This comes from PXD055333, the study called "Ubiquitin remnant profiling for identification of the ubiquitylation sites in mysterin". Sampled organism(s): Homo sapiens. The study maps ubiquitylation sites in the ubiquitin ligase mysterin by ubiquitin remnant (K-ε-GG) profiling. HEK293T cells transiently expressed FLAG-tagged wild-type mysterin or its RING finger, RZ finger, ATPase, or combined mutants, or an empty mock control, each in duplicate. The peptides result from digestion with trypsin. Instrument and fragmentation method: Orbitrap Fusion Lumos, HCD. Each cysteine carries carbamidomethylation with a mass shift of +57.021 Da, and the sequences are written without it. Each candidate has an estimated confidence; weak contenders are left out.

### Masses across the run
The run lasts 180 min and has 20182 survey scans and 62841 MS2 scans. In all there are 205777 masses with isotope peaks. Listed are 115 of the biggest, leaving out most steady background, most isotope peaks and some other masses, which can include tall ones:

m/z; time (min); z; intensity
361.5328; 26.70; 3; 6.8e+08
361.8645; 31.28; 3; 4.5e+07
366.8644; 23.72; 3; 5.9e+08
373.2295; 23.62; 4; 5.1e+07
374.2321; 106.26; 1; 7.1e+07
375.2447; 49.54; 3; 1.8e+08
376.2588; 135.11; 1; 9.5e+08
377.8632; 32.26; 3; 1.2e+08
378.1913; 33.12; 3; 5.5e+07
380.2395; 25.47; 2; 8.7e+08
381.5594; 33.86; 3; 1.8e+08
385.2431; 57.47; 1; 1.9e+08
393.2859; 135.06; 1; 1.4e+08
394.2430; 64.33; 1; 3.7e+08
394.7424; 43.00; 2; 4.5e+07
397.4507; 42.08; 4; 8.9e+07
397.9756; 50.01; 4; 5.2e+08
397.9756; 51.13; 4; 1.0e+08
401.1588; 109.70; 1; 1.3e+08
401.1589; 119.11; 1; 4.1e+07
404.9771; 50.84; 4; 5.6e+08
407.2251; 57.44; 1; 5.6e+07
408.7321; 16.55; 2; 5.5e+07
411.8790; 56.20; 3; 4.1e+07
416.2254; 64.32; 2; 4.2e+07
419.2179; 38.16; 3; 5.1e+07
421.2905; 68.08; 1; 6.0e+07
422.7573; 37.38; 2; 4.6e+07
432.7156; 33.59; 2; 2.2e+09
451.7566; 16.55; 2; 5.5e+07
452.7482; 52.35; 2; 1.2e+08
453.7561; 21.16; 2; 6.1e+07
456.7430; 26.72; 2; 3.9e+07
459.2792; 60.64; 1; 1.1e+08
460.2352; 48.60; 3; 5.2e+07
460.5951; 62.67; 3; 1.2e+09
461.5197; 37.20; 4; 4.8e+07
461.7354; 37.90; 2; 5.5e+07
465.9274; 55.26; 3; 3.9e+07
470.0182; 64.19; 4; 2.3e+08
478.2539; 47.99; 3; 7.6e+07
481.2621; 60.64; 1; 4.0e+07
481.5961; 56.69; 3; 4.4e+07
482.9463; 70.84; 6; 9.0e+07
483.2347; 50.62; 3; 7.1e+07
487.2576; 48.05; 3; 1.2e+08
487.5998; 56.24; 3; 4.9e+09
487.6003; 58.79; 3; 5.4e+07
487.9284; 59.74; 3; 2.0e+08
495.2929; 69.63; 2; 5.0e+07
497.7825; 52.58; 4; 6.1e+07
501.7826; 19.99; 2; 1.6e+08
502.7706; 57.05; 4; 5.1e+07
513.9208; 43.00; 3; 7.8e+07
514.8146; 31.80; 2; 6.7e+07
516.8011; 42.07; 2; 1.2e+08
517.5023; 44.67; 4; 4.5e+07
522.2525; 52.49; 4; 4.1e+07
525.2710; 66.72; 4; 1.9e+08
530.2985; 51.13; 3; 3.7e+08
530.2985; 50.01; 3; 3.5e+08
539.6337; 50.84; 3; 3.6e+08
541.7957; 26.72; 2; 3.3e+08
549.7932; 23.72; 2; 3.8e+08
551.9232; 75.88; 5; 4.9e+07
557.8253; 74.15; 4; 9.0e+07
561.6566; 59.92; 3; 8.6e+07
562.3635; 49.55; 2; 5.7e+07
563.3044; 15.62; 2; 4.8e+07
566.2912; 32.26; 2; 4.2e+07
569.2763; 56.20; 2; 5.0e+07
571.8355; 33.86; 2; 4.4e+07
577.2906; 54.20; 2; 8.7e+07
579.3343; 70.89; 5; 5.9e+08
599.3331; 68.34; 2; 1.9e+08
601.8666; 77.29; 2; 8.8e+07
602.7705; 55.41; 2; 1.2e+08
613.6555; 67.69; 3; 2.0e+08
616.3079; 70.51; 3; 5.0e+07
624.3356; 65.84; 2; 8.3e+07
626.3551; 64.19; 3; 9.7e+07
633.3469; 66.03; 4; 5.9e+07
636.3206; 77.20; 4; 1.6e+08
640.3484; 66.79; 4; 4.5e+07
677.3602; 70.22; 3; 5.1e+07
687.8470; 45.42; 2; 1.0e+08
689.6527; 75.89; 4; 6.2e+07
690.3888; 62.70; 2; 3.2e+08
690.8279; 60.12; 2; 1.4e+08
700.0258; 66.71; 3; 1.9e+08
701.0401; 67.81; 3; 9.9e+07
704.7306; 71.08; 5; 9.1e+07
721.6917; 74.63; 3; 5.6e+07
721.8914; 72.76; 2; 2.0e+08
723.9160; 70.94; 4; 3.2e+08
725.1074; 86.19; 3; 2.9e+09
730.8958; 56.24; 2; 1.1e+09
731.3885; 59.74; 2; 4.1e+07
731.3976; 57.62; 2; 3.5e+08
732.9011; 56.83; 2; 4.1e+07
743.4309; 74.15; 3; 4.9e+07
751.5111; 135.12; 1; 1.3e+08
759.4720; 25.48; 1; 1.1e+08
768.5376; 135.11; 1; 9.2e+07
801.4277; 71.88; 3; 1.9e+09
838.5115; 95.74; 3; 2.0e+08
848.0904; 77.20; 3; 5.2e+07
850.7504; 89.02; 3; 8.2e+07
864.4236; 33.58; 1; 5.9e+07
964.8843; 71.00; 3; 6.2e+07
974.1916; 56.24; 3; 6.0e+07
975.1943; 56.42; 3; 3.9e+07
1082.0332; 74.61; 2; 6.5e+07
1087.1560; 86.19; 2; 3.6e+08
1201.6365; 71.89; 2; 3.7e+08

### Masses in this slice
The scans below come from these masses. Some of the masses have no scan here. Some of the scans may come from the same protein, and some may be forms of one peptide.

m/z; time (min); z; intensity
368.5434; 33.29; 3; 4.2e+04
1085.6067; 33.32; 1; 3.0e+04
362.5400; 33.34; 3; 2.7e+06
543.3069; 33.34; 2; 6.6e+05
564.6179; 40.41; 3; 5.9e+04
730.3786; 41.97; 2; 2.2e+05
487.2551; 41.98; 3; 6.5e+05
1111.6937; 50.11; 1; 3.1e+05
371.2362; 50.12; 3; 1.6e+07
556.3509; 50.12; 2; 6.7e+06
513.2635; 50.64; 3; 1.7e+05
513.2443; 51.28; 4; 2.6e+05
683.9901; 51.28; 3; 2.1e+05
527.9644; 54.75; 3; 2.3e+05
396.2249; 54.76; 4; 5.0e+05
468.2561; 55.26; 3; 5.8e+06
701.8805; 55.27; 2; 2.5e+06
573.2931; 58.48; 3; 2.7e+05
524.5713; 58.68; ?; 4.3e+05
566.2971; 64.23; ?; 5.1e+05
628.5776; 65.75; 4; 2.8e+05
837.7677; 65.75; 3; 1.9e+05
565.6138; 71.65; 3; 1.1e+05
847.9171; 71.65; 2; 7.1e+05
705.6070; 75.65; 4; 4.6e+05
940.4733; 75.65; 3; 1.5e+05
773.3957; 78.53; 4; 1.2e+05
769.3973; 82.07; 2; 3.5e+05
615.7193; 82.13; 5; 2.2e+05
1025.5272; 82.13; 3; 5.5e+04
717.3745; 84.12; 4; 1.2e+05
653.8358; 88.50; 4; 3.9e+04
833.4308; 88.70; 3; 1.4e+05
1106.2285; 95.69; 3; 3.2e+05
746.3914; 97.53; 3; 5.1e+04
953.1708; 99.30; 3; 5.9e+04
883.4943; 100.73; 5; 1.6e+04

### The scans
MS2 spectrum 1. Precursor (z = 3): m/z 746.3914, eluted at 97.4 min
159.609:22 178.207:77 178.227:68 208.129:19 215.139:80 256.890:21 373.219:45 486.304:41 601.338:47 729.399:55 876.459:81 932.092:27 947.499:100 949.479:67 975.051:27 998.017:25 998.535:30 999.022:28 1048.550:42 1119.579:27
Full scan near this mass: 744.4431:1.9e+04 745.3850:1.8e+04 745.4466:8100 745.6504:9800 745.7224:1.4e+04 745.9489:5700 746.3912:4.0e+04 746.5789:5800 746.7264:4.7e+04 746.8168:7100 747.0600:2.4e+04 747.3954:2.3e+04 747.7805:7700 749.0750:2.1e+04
Fragment matches: a2 = 215.139, y3 = 373.219, y4 = 486.304, y5 = 601.338, y6 = 729.399, y7 = 876.459, y8 = 947.499, y15++ = 949.479, y16++ = 998.017
Proposed peptide: EIPLAK[+114.0429]DFYVAFQDLPTR
Conf.: good
From: DNA replication licensing factor MCM6 (MCM6, Q14566)

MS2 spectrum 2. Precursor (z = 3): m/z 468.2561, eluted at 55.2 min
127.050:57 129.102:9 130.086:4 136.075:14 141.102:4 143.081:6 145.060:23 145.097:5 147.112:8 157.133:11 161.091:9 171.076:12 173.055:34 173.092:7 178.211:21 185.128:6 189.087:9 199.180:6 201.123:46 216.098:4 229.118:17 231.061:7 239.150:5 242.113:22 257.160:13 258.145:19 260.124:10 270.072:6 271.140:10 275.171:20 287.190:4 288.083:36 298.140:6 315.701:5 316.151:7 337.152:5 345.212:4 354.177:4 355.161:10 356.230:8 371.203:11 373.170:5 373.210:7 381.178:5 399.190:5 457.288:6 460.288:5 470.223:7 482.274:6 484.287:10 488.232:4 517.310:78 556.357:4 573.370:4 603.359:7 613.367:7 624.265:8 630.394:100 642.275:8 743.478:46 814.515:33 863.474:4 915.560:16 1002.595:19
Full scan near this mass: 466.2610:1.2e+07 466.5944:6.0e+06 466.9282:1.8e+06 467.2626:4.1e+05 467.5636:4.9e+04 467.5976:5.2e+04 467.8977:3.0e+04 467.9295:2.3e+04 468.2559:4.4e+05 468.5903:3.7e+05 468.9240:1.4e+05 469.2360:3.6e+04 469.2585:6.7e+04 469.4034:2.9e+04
Fragment matches: y1-H2O = 129.102, y1-NH3 = 130.086, a2 = 145.060, int TA-CO = 145.097, y1 = 147.112, int AI-CO = 157.133, int ST-CO = 161.091, int ST-H2O = 171.076, b2 = 173.055, int TA = 173.092, int AI = 185.128, int ST = 189.087, int LS = 201.123, int DL = 229.118, int DD = 231.061, int STA-H2O = 242.113, y2-H2O = 257.160, y2-NH3 = 258.145, int STA = 260.124, b3-H2O = 270.072, y2 = 275.171, b3 = 288.083, int DLS-H2O = 298.140, y4++ = 315.701, int DLS = 316.151, int LK[+114.0429] = 356.230, int K[+114.0429]Q = 371.203, int LSTA = 373.210, int LK[+114.0429]Q = 484.287, y3 = 517.310, y4-NH3 = 613.367, y4 = 630.394, b7-H2O = 642.275, y5 = 743.478, y6 = 814.515, y7 = 915.560, y8 = 1002.595
Proposed peptide: GDDLSTAILK[+114.0429]QK
Conf.: firm
From: Transitional endoplasmic reticulum ATPase (VCP, P55072)

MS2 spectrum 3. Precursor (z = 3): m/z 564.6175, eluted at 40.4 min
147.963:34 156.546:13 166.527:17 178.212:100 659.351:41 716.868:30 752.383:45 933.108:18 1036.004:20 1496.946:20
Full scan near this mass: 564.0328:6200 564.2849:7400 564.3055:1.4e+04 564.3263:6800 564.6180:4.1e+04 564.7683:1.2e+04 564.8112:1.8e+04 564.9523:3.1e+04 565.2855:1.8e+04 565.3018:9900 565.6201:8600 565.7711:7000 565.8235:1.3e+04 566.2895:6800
Fragment matches: y10++ = 659.351, y11++ = 716.868, y12++ = 752.383
Proposed peptide: TSADGNEK[+114.0429]KIEMVR
Conf.: speculative
Lower-ranked matches: TSADGNEKK[+114.0429]IEMVR (speculative)
From: 14-3-3 protein gamma (YWHAG, P61981), if the peptide is right

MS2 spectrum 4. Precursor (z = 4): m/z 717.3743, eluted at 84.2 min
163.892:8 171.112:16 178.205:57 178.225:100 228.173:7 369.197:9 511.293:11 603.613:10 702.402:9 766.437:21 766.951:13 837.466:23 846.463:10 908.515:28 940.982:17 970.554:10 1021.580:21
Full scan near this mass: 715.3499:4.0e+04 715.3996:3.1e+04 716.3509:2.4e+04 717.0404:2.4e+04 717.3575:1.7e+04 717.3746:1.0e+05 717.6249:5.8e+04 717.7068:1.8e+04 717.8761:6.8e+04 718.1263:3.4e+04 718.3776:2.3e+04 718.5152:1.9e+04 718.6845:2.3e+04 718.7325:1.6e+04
Fragment matches: y3 = 369.197, y10++ = 511.293, y7 = 766.437, y8 = 837.466, y17++ = 846.463, y9 = 908.515, y10 = 1021.580
Proposed peptide: NSAQGNVYVK[+114.0429]CPSIAAAIAAVNALHGR
Conf.: tentative
From: RNA-binding protein 39 (RBM39, Q14498), if the peptide is right

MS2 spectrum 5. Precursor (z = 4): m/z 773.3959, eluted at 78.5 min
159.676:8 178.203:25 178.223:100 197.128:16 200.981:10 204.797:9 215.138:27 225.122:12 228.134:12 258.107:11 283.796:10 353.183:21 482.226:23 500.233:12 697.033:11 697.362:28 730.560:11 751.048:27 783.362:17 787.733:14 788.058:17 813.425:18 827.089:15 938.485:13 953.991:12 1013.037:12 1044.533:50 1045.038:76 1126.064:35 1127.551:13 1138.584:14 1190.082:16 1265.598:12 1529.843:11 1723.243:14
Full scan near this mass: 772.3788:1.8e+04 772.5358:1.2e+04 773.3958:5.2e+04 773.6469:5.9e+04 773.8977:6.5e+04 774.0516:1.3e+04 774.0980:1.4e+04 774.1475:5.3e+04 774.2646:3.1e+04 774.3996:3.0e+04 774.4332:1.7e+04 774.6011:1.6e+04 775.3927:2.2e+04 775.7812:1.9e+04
Fragment matches: a2 = 215.138, b2-H2O = 225.122, b3-H2O = 353.183, b4-H2O = 482.226, b4 = 500.233, y18+++ = 751.048, y7 = 783.362, y13++ = 813.425, y17++ = 1044.533, y17++ M+1 = 1045.038, y18++ = 1126.064, y9 = 1138.584, y19++ = 1190.082
Proposed peptide: ELQELVQYPVEHPDKFLK[+114.0429]FGM[+15.9949]TPSK
Conf.: fair
Lower-ranked matches: ELQELVQYPVEHPDK[+114.0429]FLKFGM[+15.9949]TPSK (speculative)
From: Transitional endoplasmic reticulum ATPase (VCP, P55072)

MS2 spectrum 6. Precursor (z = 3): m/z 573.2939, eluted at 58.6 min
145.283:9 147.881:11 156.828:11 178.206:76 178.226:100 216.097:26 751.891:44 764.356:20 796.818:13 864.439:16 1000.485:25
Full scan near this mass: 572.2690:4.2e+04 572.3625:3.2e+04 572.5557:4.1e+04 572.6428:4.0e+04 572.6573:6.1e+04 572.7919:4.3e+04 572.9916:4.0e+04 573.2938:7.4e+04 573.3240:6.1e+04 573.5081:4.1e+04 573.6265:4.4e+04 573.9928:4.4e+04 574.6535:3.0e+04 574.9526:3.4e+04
Fragment matches: b2 = 216.097, y11++ = 751.891, y6 = 764.356, y8 = 1000.485
Proposed peptide: SQFLK[+114.0429]HVEEFSPR
Conf.: good
From: DNA replication licensing factor MCM6 (MCM6, Q14566)

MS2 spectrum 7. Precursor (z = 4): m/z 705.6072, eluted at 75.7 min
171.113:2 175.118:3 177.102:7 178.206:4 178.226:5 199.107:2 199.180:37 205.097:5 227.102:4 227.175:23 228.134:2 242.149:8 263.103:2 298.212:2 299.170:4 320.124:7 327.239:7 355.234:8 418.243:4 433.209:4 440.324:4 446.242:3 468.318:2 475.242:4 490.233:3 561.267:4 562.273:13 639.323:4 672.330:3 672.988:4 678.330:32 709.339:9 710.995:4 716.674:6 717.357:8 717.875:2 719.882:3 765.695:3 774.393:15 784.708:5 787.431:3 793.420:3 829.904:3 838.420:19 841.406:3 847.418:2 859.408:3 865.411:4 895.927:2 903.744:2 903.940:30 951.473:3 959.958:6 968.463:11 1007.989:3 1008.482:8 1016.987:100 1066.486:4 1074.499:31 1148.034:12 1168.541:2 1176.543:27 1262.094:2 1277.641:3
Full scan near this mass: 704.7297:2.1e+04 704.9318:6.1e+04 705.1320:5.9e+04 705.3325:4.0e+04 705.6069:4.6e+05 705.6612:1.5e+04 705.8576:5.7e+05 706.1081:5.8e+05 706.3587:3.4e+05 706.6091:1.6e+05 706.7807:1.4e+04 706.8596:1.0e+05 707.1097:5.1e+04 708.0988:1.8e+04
Fragment matches: int GL = 171.113, y1 = 175.118, int GF-CO = 177.102, int PT = 199.107, a2 = 199.180, int GF = 205.097, int PE = 227.102, b2 = 227.175, int GLG = 228.134, int LAG = 242.149, int FD = 263.103, b3 = 298.212, int AGLG = 299.170, int GFD = 320.124, a4 = 327.239, b4 = 355.234, int LGFD = 433.209, a5 = 440.324, b5 = 468.318, y4 = 475.242, y5 = 562.273, y10++ = 639.323, y16+++ = 678.330, y6 = 709.339, y17+++ = 716.674, y18+++ = 765.695, y12++ = 774.393, y19+++ = 784.708, b8 = 787.431, y13-NH3++ = 829.904, y13++ = 838.420, y21+++ = 841.406, y14++ = 903.940, y7 = 951.473, y15-NH3++ = 959.958, y15++ = 968.463, y16-H2O++ = 1007.989, y16-NH3++ = 1008.482, y16++ = 1016.987, y17++ = 1074.499, y18++ = 1148.034, y19++ = 1176.543, y10 = 1277.641
Proposed peptide: ILAGLGFDPEMQNRPTQK[+114.0429]FSGGWR
Conf.: firm
From: ATP-binding cassette sub-family F member 1 (ABCF1, Q8NE71)

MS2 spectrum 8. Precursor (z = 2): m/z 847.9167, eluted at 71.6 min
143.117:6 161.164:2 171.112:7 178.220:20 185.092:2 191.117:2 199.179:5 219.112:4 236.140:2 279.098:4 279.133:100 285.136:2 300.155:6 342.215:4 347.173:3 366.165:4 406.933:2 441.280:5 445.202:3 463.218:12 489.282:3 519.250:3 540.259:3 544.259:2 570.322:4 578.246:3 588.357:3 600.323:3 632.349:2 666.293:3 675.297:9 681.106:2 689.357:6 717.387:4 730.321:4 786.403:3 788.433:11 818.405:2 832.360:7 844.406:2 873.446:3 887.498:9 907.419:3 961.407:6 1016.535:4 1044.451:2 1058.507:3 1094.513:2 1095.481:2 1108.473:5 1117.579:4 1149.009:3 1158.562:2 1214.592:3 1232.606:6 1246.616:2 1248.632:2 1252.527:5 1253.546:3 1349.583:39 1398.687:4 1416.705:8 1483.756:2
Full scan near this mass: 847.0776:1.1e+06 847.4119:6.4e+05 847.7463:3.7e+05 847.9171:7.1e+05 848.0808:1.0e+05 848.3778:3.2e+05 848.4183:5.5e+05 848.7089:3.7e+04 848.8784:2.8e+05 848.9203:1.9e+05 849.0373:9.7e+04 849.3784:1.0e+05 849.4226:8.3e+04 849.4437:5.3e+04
Fragment matches: a2 = 143.117, b2 = 171.112, int PS = 185.092, y2 = 279.133, b3 = 300.155, int K[+114.0429]V = 342.215, y3 = 366.165, int K[+114.0429]VV = 441.280, y4-H2O = 445.202, y4 = 463.218, int FK[+114.0429]V = 489.282, int K[+114.0429]VVE = 570.322, y5 = 578.246, b5 = 689.357, b6 = 788.433, b7 = 887.498, y8 = 907.419, b8 = 1016.535, b9 = 1117.579, b10-H2O = 1214.592, b10 = 1232.606, y10 = 1248.632, b12-H2O = 1398.687, b12 = 1416.705
Proposed peptide: AVEFK[+114.0429]VVETDPSPY
Conf.: firm
From: Transitional endoplasmic reticulum ATPase (VCP, P55072)

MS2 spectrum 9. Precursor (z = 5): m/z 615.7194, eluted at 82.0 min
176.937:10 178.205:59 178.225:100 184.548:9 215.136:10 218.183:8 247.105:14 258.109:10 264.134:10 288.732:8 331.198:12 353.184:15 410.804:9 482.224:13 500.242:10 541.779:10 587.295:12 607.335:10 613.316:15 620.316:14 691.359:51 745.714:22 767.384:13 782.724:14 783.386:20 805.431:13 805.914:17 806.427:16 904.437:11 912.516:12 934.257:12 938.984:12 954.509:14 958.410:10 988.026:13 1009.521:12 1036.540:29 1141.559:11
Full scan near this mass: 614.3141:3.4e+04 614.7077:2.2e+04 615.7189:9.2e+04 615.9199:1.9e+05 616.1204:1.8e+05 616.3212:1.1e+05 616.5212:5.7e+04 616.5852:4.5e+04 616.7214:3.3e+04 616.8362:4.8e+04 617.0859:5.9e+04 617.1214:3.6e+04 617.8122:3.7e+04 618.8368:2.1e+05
Fragment matches: a2 = 215.136, y3 = 331.198, b3-H2O = 353.184, b4-H2O = 482.224, b4 = 500.242, b5 = 613.316, y6 = 620.316, y17+++ = 691.359, y18+++ = 745.714, y7 = 767.384, y13++ = 805.431, y16++ = 988.026, y8 = 1009.521, y17++ = 1036.540
Proposed peptide: ELQELVQYPVEHPDKFLK[+114.0429]FGMTPSK
Conf.: good
From: Transitional endoplasmic reticulum ATPase (VCP, P55072)

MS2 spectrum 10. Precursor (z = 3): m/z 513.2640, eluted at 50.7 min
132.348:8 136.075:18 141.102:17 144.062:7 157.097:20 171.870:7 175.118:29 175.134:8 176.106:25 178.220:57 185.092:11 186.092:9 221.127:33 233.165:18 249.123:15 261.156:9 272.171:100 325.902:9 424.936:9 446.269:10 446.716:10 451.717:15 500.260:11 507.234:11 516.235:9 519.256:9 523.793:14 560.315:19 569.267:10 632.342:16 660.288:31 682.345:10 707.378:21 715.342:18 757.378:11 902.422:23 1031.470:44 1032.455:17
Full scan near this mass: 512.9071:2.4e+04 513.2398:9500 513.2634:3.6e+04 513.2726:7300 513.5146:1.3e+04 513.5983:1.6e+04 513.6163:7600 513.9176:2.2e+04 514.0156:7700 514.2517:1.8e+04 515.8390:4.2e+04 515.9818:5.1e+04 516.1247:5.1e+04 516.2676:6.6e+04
Fragment matches: immonium Y = 136.075, a2 = 157.097, y1 = 175.118, b2 = 185.092, y4 = 446.269, y8++ = 523.793, y5 = 560.315, b12++ = 682.345, y6 = 707.378
Proposed peptide: SPYSGPK[+114.0429]FNSAIR
Conf.: firm
From: RNA-binding protein 39 (RBM39, Q14498)

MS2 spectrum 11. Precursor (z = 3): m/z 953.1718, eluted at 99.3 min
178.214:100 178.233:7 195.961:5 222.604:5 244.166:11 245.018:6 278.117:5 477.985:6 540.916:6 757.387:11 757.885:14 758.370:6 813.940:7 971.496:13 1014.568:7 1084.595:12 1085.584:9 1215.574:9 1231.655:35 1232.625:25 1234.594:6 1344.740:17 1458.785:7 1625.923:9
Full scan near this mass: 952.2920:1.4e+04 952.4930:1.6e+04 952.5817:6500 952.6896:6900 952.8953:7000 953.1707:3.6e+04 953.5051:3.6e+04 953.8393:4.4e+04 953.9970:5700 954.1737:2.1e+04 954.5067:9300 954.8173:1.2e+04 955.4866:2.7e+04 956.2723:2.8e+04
Fragment matches: y2 = 244.166, b13++ = 757.387, b13++ M+1 = 757.885, b14++ = 813.940, y9 = 971.496, y10 = 1084.595, b10-NH3 = 1215.574, y11 = 1231.655, y12 = 1344.740, y15 = 1625.923
Proposed peptide: K[+114.0429]AFEEAEKNAPAIIFIDELDAIAPK
Conf.: fair
Lower-ranked matches: KAFEEAEK[+114.0429]NAPAIIFIDELDAIAPK (speculative)
From: Transitional endoplasmic reticulum ATPase (VCP, P55072)

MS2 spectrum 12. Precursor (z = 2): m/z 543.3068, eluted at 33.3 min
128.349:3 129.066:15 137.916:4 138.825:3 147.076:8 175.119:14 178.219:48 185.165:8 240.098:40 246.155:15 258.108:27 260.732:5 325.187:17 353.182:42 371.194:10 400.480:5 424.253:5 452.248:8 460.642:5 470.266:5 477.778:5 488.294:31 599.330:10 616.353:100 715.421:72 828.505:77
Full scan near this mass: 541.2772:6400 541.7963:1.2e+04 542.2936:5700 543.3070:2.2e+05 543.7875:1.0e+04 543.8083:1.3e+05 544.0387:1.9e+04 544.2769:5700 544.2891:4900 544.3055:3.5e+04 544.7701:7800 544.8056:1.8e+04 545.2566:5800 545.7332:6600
Fragment matches: y1 = 175.119, b2-H2O = 240.098, y2 = 246.155, b2 = 258.108, b3-H2O = 353.182, b3 = 371.194, b4-H2O = 452.248, b4 = 470.266, y3 = 488.294, y4-NH3 = 599.330, y4 = 616.353, y5 = 715.421, y6 = 828.505
Proposed peptide: EQLVQK[+114.0429]AR
Conf.: firm
From: 14-3-3 protein gamma (YWHAG, P61981)

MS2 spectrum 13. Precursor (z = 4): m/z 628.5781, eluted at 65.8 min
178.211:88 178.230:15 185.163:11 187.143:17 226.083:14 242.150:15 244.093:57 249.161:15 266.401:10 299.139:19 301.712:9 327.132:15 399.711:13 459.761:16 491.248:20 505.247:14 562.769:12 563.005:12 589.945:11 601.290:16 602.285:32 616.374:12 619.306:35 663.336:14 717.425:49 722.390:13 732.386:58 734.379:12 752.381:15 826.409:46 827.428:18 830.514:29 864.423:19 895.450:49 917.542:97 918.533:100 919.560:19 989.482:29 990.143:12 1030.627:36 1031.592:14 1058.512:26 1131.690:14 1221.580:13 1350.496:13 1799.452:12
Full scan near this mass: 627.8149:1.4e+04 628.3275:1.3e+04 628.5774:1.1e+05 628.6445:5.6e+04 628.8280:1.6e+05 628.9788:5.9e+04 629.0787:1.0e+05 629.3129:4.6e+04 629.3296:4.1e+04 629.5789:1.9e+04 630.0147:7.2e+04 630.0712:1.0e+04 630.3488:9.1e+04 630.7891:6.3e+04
Fragment matches: b2-H2O = 226.083, b2 = 244.093, y5 = 616.374, y6 = 717.425, y7 = 830.514, b8 = 864.423, y8 = 917.542, y9 = 1030.627
Proposed peptide: DQVAIHEAMEQQTISITK[+114.0429]AGVK
Conf.: good
From: DNA replication licensing factor MCM6 (MCM6, Q14566)

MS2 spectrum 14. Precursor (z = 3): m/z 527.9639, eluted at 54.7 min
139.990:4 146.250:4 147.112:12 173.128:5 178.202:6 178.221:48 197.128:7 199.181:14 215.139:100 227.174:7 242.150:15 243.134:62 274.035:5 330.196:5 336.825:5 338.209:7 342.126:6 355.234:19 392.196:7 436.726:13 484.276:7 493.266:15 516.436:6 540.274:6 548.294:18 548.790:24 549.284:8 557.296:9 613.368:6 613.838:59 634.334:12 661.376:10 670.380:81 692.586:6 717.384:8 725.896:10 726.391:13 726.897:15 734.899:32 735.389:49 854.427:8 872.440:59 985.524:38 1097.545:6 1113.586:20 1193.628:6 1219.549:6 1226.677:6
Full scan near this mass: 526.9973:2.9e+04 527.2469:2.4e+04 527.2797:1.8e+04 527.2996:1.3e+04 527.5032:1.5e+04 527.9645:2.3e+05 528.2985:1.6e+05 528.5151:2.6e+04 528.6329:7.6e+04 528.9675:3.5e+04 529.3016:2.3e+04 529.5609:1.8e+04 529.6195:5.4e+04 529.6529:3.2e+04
Fragment matches: y1 = 147.112, int IL-CO = 199.181, a2 = 215.139, int IL = 227.174, int LQ = 242.150, b2 = 243.134, b3-H2O = 338.209, int ILQ = 355.234, y3 = 392.196, y6++ = 436.726, int EILQ = 484.276, y7++ = 493.266, y8-H2O++ = 548.294, y8++ = 557.296, y9++ = 613.838, y4 = 634.334, y10-H2O++ = 661.376, y10++ = 670.380, y11-H2O++ = 725.896, y11-NH3++ = 726.391, y11-NH3++ M+1 = 726.897, y11++ = 734.899, y5 = 735.389, y6-H2O = 854.427, y6 = 872.440, y7 = 985.524, y8 = 1113.586, y9 = 1226.677
Proposed peptide: LEILQIHTK[+114.0429]NMK
Conf.: good
Lower-ranked matches: LEILQIHTKNMK[+114.0429] (speculative)
From: Transitional endoplasmic reticulum ATPase (VCP, P55072)

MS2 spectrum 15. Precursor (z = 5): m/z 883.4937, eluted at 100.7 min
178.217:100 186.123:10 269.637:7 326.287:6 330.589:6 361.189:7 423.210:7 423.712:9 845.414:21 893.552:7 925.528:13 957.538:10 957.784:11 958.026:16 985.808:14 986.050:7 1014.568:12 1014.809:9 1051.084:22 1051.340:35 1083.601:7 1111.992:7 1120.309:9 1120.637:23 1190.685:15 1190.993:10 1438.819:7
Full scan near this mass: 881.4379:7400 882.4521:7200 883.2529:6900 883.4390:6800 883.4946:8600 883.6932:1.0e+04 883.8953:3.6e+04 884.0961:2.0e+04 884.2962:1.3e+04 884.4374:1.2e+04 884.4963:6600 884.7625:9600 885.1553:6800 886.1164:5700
Fragment matches: a2 = 186.123, b3 = 361.189, y6++ = 423.210, y6 = 845.414, y23+++ = 925.528, b30+++ = 1120.309, b30+++ M+1 = 1120.637
Proposed peptide: NVFIIGATNRPDIIDPAILRPGRLDQLIYIPLPDEK[+114.0429]SR
Conf.: tentative
From: Transitional endoplasmic reticulum ATPase (VCP, P55072), if the peptide is right

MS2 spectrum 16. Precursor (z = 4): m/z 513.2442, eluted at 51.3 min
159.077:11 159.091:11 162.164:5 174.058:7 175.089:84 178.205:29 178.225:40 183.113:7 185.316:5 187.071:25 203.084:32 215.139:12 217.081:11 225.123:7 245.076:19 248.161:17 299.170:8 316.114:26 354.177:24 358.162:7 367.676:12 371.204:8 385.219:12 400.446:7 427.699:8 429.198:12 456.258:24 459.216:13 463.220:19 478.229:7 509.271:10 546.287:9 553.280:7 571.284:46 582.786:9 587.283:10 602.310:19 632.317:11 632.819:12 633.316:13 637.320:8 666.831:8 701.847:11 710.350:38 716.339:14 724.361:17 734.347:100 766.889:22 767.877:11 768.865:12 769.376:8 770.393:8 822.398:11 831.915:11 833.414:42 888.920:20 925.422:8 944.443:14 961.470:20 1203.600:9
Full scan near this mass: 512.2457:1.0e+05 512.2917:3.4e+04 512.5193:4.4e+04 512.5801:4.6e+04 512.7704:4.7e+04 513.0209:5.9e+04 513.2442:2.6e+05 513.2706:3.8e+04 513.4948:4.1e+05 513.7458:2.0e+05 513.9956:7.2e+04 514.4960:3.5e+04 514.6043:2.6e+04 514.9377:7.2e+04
Fragment matches: int AD-CO = 159.077, a2 = 175.089, int AD = 187.071, b2 = 203.084, int SE = 217.081, int DE = 245.076, y2 = 248.161, int ADE = 316.114, int DEL = 358.162, y6++ = 367.676, int K[+114.0429]Q = 371.204, y3 = 385.219, int ADEL = 429.198, y4 = 456.258, y5-H2O = 553.280, y5 = 571.284, y9++ = 602.310, y10++ = 666.831, y11++ = 710.350, y6-H2O = 716.339, y6 = 734.347, y12++ = 766.889, y13-H2O++ = 822.398, y7 = 833.414, y14++ = 888.920, y8-NH3 = 944.443, y8 = 961.470, y9 = 1203.600
Proposed peptide: AMADELSEK[+114.0429]QVYDAHTK
Conf.: firm
From: Caveolin-1 (CAV1, Q03135)

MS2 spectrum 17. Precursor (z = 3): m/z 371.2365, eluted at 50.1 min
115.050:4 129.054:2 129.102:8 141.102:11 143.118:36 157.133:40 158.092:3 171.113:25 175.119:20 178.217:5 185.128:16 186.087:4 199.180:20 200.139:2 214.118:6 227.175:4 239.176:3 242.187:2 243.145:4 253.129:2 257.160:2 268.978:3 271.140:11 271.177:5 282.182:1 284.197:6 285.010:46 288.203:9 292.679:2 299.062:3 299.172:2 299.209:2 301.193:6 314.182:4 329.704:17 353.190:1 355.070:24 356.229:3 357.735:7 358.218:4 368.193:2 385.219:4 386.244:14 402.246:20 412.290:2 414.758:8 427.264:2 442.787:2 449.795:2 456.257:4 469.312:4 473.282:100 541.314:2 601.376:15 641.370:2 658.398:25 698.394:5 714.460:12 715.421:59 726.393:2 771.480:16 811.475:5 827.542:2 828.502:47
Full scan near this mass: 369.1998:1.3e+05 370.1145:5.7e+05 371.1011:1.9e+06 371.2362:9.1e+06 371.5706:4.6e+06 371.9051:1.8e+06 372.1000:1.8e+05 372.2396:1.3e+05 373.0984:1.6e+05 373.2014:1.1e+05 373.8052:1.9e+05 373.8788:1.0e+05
Fragment matches: a2 = 143.118, int AI-CO = 157.133, y1-NH3 = 158.092, b2 = 171.113, y1 = 175.119, int AI = 185.128, int AN = 186.087, int IL-CO = 199.180, int IL = 227.175, y2-NH3 = 271.177, b3 = 284.197, y2 = 288.203, int ANL = 299.172, int K[+114.0429]A = 314.182, int LK[+114.0429] = 356.229, y5++ = 358.218, y3-NH3 = 385.219, y3 = 402.246, y6++ = 414.758, int LK[+114.0429]A = 427.264, y4-NH3 = 456.257, int ILK[+114.0429] = 469.312, y4 = 473.282, y5-NH3 = 698.394, y5 = 715.421, y6-NH3 = 811.475, y6 = 828.502
Proposed peptide: VAILK[+114.0429]ANLR
Conf.: firm
From: Transitional endoplasmic reticulum ATPase (VCP, P55072)

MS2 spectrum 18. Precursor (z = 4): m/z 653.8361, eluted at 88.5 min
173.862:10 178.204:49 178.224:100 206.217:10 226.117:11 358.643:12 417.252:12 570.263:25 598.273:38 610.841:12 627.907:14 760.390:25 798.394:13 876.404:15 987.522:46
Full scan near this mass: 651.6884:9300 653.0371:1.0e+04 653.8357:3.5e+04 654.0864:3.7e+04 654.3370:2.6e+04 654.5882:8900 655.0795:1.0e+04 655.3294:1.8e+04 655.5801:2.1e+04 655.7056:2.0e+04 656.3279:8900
Fragment matches: y2 = 417.252, y5 = 760.390, y8 = 987.522
Proposed peptide: ETVVEVPQVTWEDIGGLEDVK[+114.0429]R
Conf.: tentative
From: Transitional endoplasmic reticulum ATPase (VCP, P55072), if the peptide is right

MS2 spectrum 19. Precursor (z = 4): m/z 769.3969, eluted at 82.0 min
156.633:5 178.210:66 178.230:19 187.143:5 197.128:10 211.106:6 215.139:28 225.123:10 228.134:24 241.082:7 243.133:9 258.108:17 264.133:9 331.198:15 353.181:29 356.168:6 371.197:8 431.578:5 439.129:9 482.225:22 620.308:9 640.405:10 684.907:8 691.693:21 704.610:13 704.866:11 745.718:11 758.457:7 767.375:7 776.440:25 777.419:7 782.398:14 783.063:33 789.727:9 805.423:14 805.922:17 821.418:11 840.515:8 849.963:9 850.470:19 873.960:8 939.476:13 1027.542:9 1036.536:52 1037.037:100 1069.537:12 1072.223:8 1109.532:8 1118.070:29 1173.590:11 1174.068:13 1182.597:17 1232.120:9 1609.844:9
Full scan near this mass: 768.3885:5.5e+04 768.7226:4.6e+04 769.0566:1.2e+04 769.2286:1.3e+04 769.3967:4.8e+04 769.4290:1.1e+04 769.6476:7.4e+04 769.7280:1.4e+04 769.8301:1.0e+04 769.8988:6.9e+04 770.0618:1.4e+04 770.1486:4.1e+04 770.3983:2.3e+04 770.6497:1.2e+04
Fragment matches: a2 = 215.139, b2-H2O = 225.123, b2 = 243.133, y3 = 331.198, b3-H2O = 353.181, b3 = 371.197, b4-H2O = 482.225, y6 = 620.308, y18+++ = 745.718, y7 = 767.375, y13++ = 805.423, y13++ M+1 = 805.922, y20+++ = 821.418, y14++ = 873.960, y17-H2O++ = 1027.542, y17++ = 1036.536, y17++ M+1 = 1037.037, y18++ = 1118.070, y19-NH3++ = 1173.590, b10-NH3 = 1182.597, y13 = 1609.844
Proposed peptide: ELQELVQYPVEHPDKFLK[+114.0429]FGMTPSK
Conf.: tentative
Lower-ranked matches: ELQELVQYPVEHPDK[+114.0429]FLKFGMTPSK (tentative)
From: Transitional endoplasmic reticulum ATPase (VCP, P55072)

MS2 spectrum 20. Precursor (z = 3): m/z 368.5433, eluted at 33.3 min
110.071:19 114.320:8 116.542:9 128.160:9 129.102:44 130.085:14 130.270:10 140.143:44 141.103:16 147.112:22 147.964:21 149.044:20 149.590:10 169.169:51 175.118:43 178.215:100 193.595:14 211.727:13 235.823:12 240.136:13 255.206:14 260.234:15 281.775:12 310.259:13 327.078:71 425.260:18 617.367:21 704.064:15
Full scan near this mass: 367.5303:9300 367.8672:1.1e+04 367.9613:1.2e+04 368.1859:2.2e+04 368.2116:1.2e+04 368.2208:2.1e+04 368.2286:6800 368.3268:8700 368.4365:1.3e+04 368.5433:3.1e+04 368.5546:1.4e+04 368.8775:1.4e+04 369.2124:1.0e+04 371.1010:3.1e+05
Fragment matches: no assignments
Proposed peptide: no confident match

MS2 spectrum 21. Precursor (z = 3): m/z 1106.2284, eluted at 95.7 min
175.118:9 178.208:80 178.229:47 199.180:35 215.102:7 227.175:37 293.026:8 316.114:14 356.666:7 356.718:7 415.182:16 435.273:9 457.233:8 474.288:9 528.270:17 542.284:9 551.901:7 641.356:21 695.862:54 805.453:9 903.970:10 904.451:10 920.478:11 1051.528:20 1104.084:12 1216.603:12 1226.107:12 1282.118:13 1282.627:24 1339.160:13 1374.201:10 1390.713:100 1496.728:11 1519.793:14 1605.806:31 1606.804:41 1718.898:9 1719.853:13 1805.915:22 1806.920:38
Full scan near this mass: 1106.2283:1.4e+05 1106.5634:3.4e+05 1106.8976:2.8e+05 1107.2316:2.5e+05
Fragment matches: y1 = 175.118, a2 = 199.180, int VD = 215.102, b2 = 227.175, int DEA = 316.114, int VDEA = 415.182, y3 = 435.273, b6 = 641.356, y10++ = 695.862, y6 = 805.453, y7 = 920.478, y8 = 1051.528, y20-NH3++ = 1216.603, y21++ = 1282.118, y21++ M+1 = 1282.627, y23++ = 1374.201, y10 = 1390.713, y12 = 1605.806, y12 M+1 = 1606.804, y13 = 1718.898, y14 = 1805.915, y14 M+1 = 1806.920
Proposed peptide: LIVDEAINEDNSVVSLSQPK[+114.0429]MDELQLFR
Conf.: good
From: Transitional endoplasmic reticulum ATPase (VCP, P55072)

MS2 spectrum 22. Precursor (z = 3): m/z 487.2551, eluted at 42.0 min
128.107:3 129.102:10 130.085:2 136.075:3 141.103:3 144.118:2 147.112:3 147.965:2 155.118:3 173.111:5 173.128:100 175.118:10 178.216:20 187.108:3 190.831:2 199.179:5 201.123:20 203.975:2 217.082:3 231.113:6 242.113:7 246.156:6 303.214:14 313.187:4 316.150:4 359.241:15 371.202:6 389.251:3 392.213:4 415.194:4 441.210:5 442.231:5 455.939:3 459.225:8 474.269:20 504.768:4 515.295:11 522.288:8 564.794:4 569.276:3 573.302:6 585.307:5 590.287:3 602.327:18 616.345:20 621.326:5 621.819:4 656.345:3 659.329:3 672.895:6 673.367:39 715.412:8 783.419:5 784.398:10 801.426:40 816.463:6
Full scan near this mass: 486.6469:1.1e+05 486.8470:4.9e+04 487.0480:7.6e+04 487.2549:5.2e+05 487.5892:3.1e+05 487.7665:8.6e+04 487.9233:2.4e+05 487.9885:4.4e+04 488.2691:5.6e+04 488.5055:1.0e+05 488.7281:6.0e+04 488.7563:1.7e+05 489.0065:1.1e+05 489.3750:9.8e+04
Fragment matches: a2 = 173.128, y1 = 175.118, b2 = 201.123, int DT = 217.082, y2 = 246.156, b3 = 316.150, y3 = 359.241, int K[+114.0429]Q = 371.202, y7-H2O++ = 392.213, y4 = 474.269, y8++ = 522.288, y5-NH3 = 585.307, y5 = 602.327, y10-H2O++ = 621.326, y10-NH3++ = 621.819, y6-NH3 = 656.345, b5 = 659.329, y6 = 673.367, y7-H2O = 783.419, y7-NH3 = 784.398, y7 = 801.426
Proposed peptide: TVDTK[+114.0429]QAQDLAR
Conf.: firm
From: GTPase KRas (KRAS, P01116)

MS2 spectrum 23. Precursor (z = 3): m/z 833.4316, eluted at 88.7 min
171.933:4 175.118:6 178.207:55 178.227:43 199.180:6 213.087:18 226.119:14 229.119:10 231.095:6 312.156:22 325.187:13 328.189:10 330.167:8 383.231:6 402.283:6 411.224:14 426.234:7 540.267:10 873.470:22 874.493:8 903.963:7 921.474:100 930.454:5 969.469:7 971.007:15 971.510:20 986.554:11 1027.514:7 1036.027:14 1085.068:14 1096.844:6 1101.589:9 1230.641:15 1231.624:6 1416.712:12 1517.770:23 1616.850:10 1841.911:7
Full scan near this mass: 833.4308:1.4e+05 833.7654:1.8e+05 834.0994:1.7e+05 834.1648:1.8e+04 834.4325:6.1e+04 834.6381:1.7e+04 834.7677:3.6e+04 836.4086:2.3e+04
Fragment matches: y1 = 175.118, b2-H2O = 213.087, int PQ = 226.119, int VE = 229.119, b2 = 231.095, b3-H2O = 312.156, int VPQ = 325.187, int VVE = 328.189, b3 = 330.167, y3 = 402.283, b4-H2O = 411.224, int PQVT = 426.234, b5-H2O = 540.267, y8 = 873.470, y16++ = 921.474, y17++ = 971.007, y17++ M+1 = 971.510, y9 = 986.554, y19++ = 1085.068, y10 = 1101.589, y11 = 1230.641, y12 = 1416.712, y13 = 1517.770, y14 = 1616.850, y16 = 1841.911
Proposed peptide: ETVVEVPQVTWEDIGGLEDVKR
Conf.: firm
From: Transitional endoplasmic reticulum ATPase (VCP, P55072)

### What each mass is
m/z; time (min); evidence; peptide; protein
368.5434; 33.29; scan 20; no label; -
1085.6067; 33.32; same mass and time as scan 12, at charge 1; EQLVQK[+114.0429]AR; YWHAG
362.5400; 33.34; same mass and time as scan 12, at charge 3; EQLVQK[+114.0429]AR; YWHAG
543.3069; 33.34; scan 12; EQLVQK[+114.0429]AR; YWHAG
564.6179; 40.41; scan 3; TSADGNEK[+114.0429]KIEMVR (only a guess); YWHAG, if the peptide is right
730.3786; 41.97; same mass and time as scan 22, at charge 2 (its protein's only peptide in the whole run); TVDTK[+114.0429]QAQDLAR; KRAS (rests on one peptide)
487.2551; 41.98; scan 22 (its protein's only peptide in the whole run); TVDTK[+114.0429]QAQDLAR; KRAS (rests on one peptide)
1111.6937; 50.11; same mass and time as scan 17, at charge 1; VAILK[+114.0429]ANLR; VCP
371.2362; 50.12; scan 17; VAILK[+114.0429]ANLR; VCP
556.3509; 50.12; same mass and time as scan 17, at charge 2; VAILK[+114.0429]ANLR; VCP
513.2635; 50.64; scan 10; SPYSGPK[+114.0429]FNSAIR; RBM39
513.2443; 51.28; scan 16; AMADELSEK[+114.0429]QVYDAHTK; CAV1
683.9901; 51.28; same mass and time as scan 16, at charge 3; AMADELSEK[+114.0429]QVYDAHTK; CAV1
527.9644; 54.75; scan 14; LEILQIHTK[+114.0429]NMK (site uncertain); VCP
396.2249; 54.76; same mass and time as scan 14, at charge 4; LEILQIHTK[+114.0429]NMK (site uncertain); VCP
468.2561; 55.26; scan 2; GDDLSTAILK[+114.0429]QK; VCP
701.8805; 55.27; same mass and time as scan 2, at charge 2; GDDLSTAILK[+114.0429]QK; VCP
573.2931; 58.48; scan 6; SQFLK[+114.0429]HVEEFSPR; MCM6
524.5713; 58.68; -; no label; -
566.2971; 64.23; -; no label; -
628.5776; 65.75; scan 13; DQVAIHEAMEQQTISITK[+114.0429]AGVK; MCM6
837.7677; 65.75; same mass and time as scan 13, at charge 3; DQVAIHEAMEQQTISITK[+114.0429]AGVK; MCM6
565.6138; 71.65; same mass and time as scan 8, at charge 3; AVEFK[+114.0429]VVETDPSPY; VCP
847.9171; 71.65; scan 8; AVEFK[+114.0429]VVETDPSPY; VCP
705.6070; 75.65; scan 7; ILAGLGFDPEMQNRPTQK[+114.0429]FSGGWR; ABCF1
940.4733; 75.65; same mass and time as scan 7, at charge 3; ILAGLGFDPEMQNRPTQK[+114.0429]FSGGWR; ABCF1
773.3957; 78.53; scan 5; ELQELVQYPVEHPDKFLK[+114.0429]FGM[+15.9949]TPSK (site uncertain); VCP
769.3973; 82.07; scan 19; ELQELVQYPVEHPDKFLK[+114.0429]FGMTPSK (site uncertain); VCP
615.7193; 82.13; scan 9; ELQELVQYPVEHPDKFLK[+114.0429]FGMTPSK; VCP
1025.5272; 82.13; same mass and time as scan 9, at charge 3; ELQELVQYPVEHPDKFLK[+114.0429]FGMTPSK; VCP
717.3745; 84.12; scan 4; NSAQGNVYVK[+114.0429]CPSIAAAIAAVNALHGR (uncertain); RBM39, if the peptide is right
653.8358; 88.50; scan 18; ETVVEVPQVTWEDIGGLEDVK[+114.0429]R (uncertain); VCP, if the peptide is right
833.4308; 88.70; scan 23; ETVVEVPQVTWEDIGGLEDVKR; VCP
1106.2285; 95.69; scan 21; LIVDEAINEDNSVVSLSQPK[+114.0429]MDELQLFR; VCP
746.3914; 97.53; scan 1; EIPLAK[+114.0429]DFYVAFQDLPTR; MCM6
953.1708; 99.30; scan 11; K[+114.0429]AFEEAEKNAPAIIFIDELDAIAPK (site uncertain); VCP
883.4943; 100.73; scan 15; NVFIIGATNRPDIIDPAILRPGRLDQLIYIPLPDEK[+114.0429]SR (uncertain); VCP, if the peptide is right

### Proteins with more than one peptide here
- Scans 1, 6 and 13: 3 peptides of DNA replication licensing factor MCM6 (MCM6, Q14566). These scans cover residues 103-120, 403-415 and 469-490 of its 821 residues.
- Scans 2, 5, 8, 9, 11, 14, 17, 19, 21 and 23: 8 peptides of Transitional endoplasmic reticulum ATPase (VCP, P55072). These scans cover residues 9-20, 26-53, 160-173, 288-312, 378-389, 466-512 and 654-662 of its 806 residues. Scans 15 and 18 may belong here too.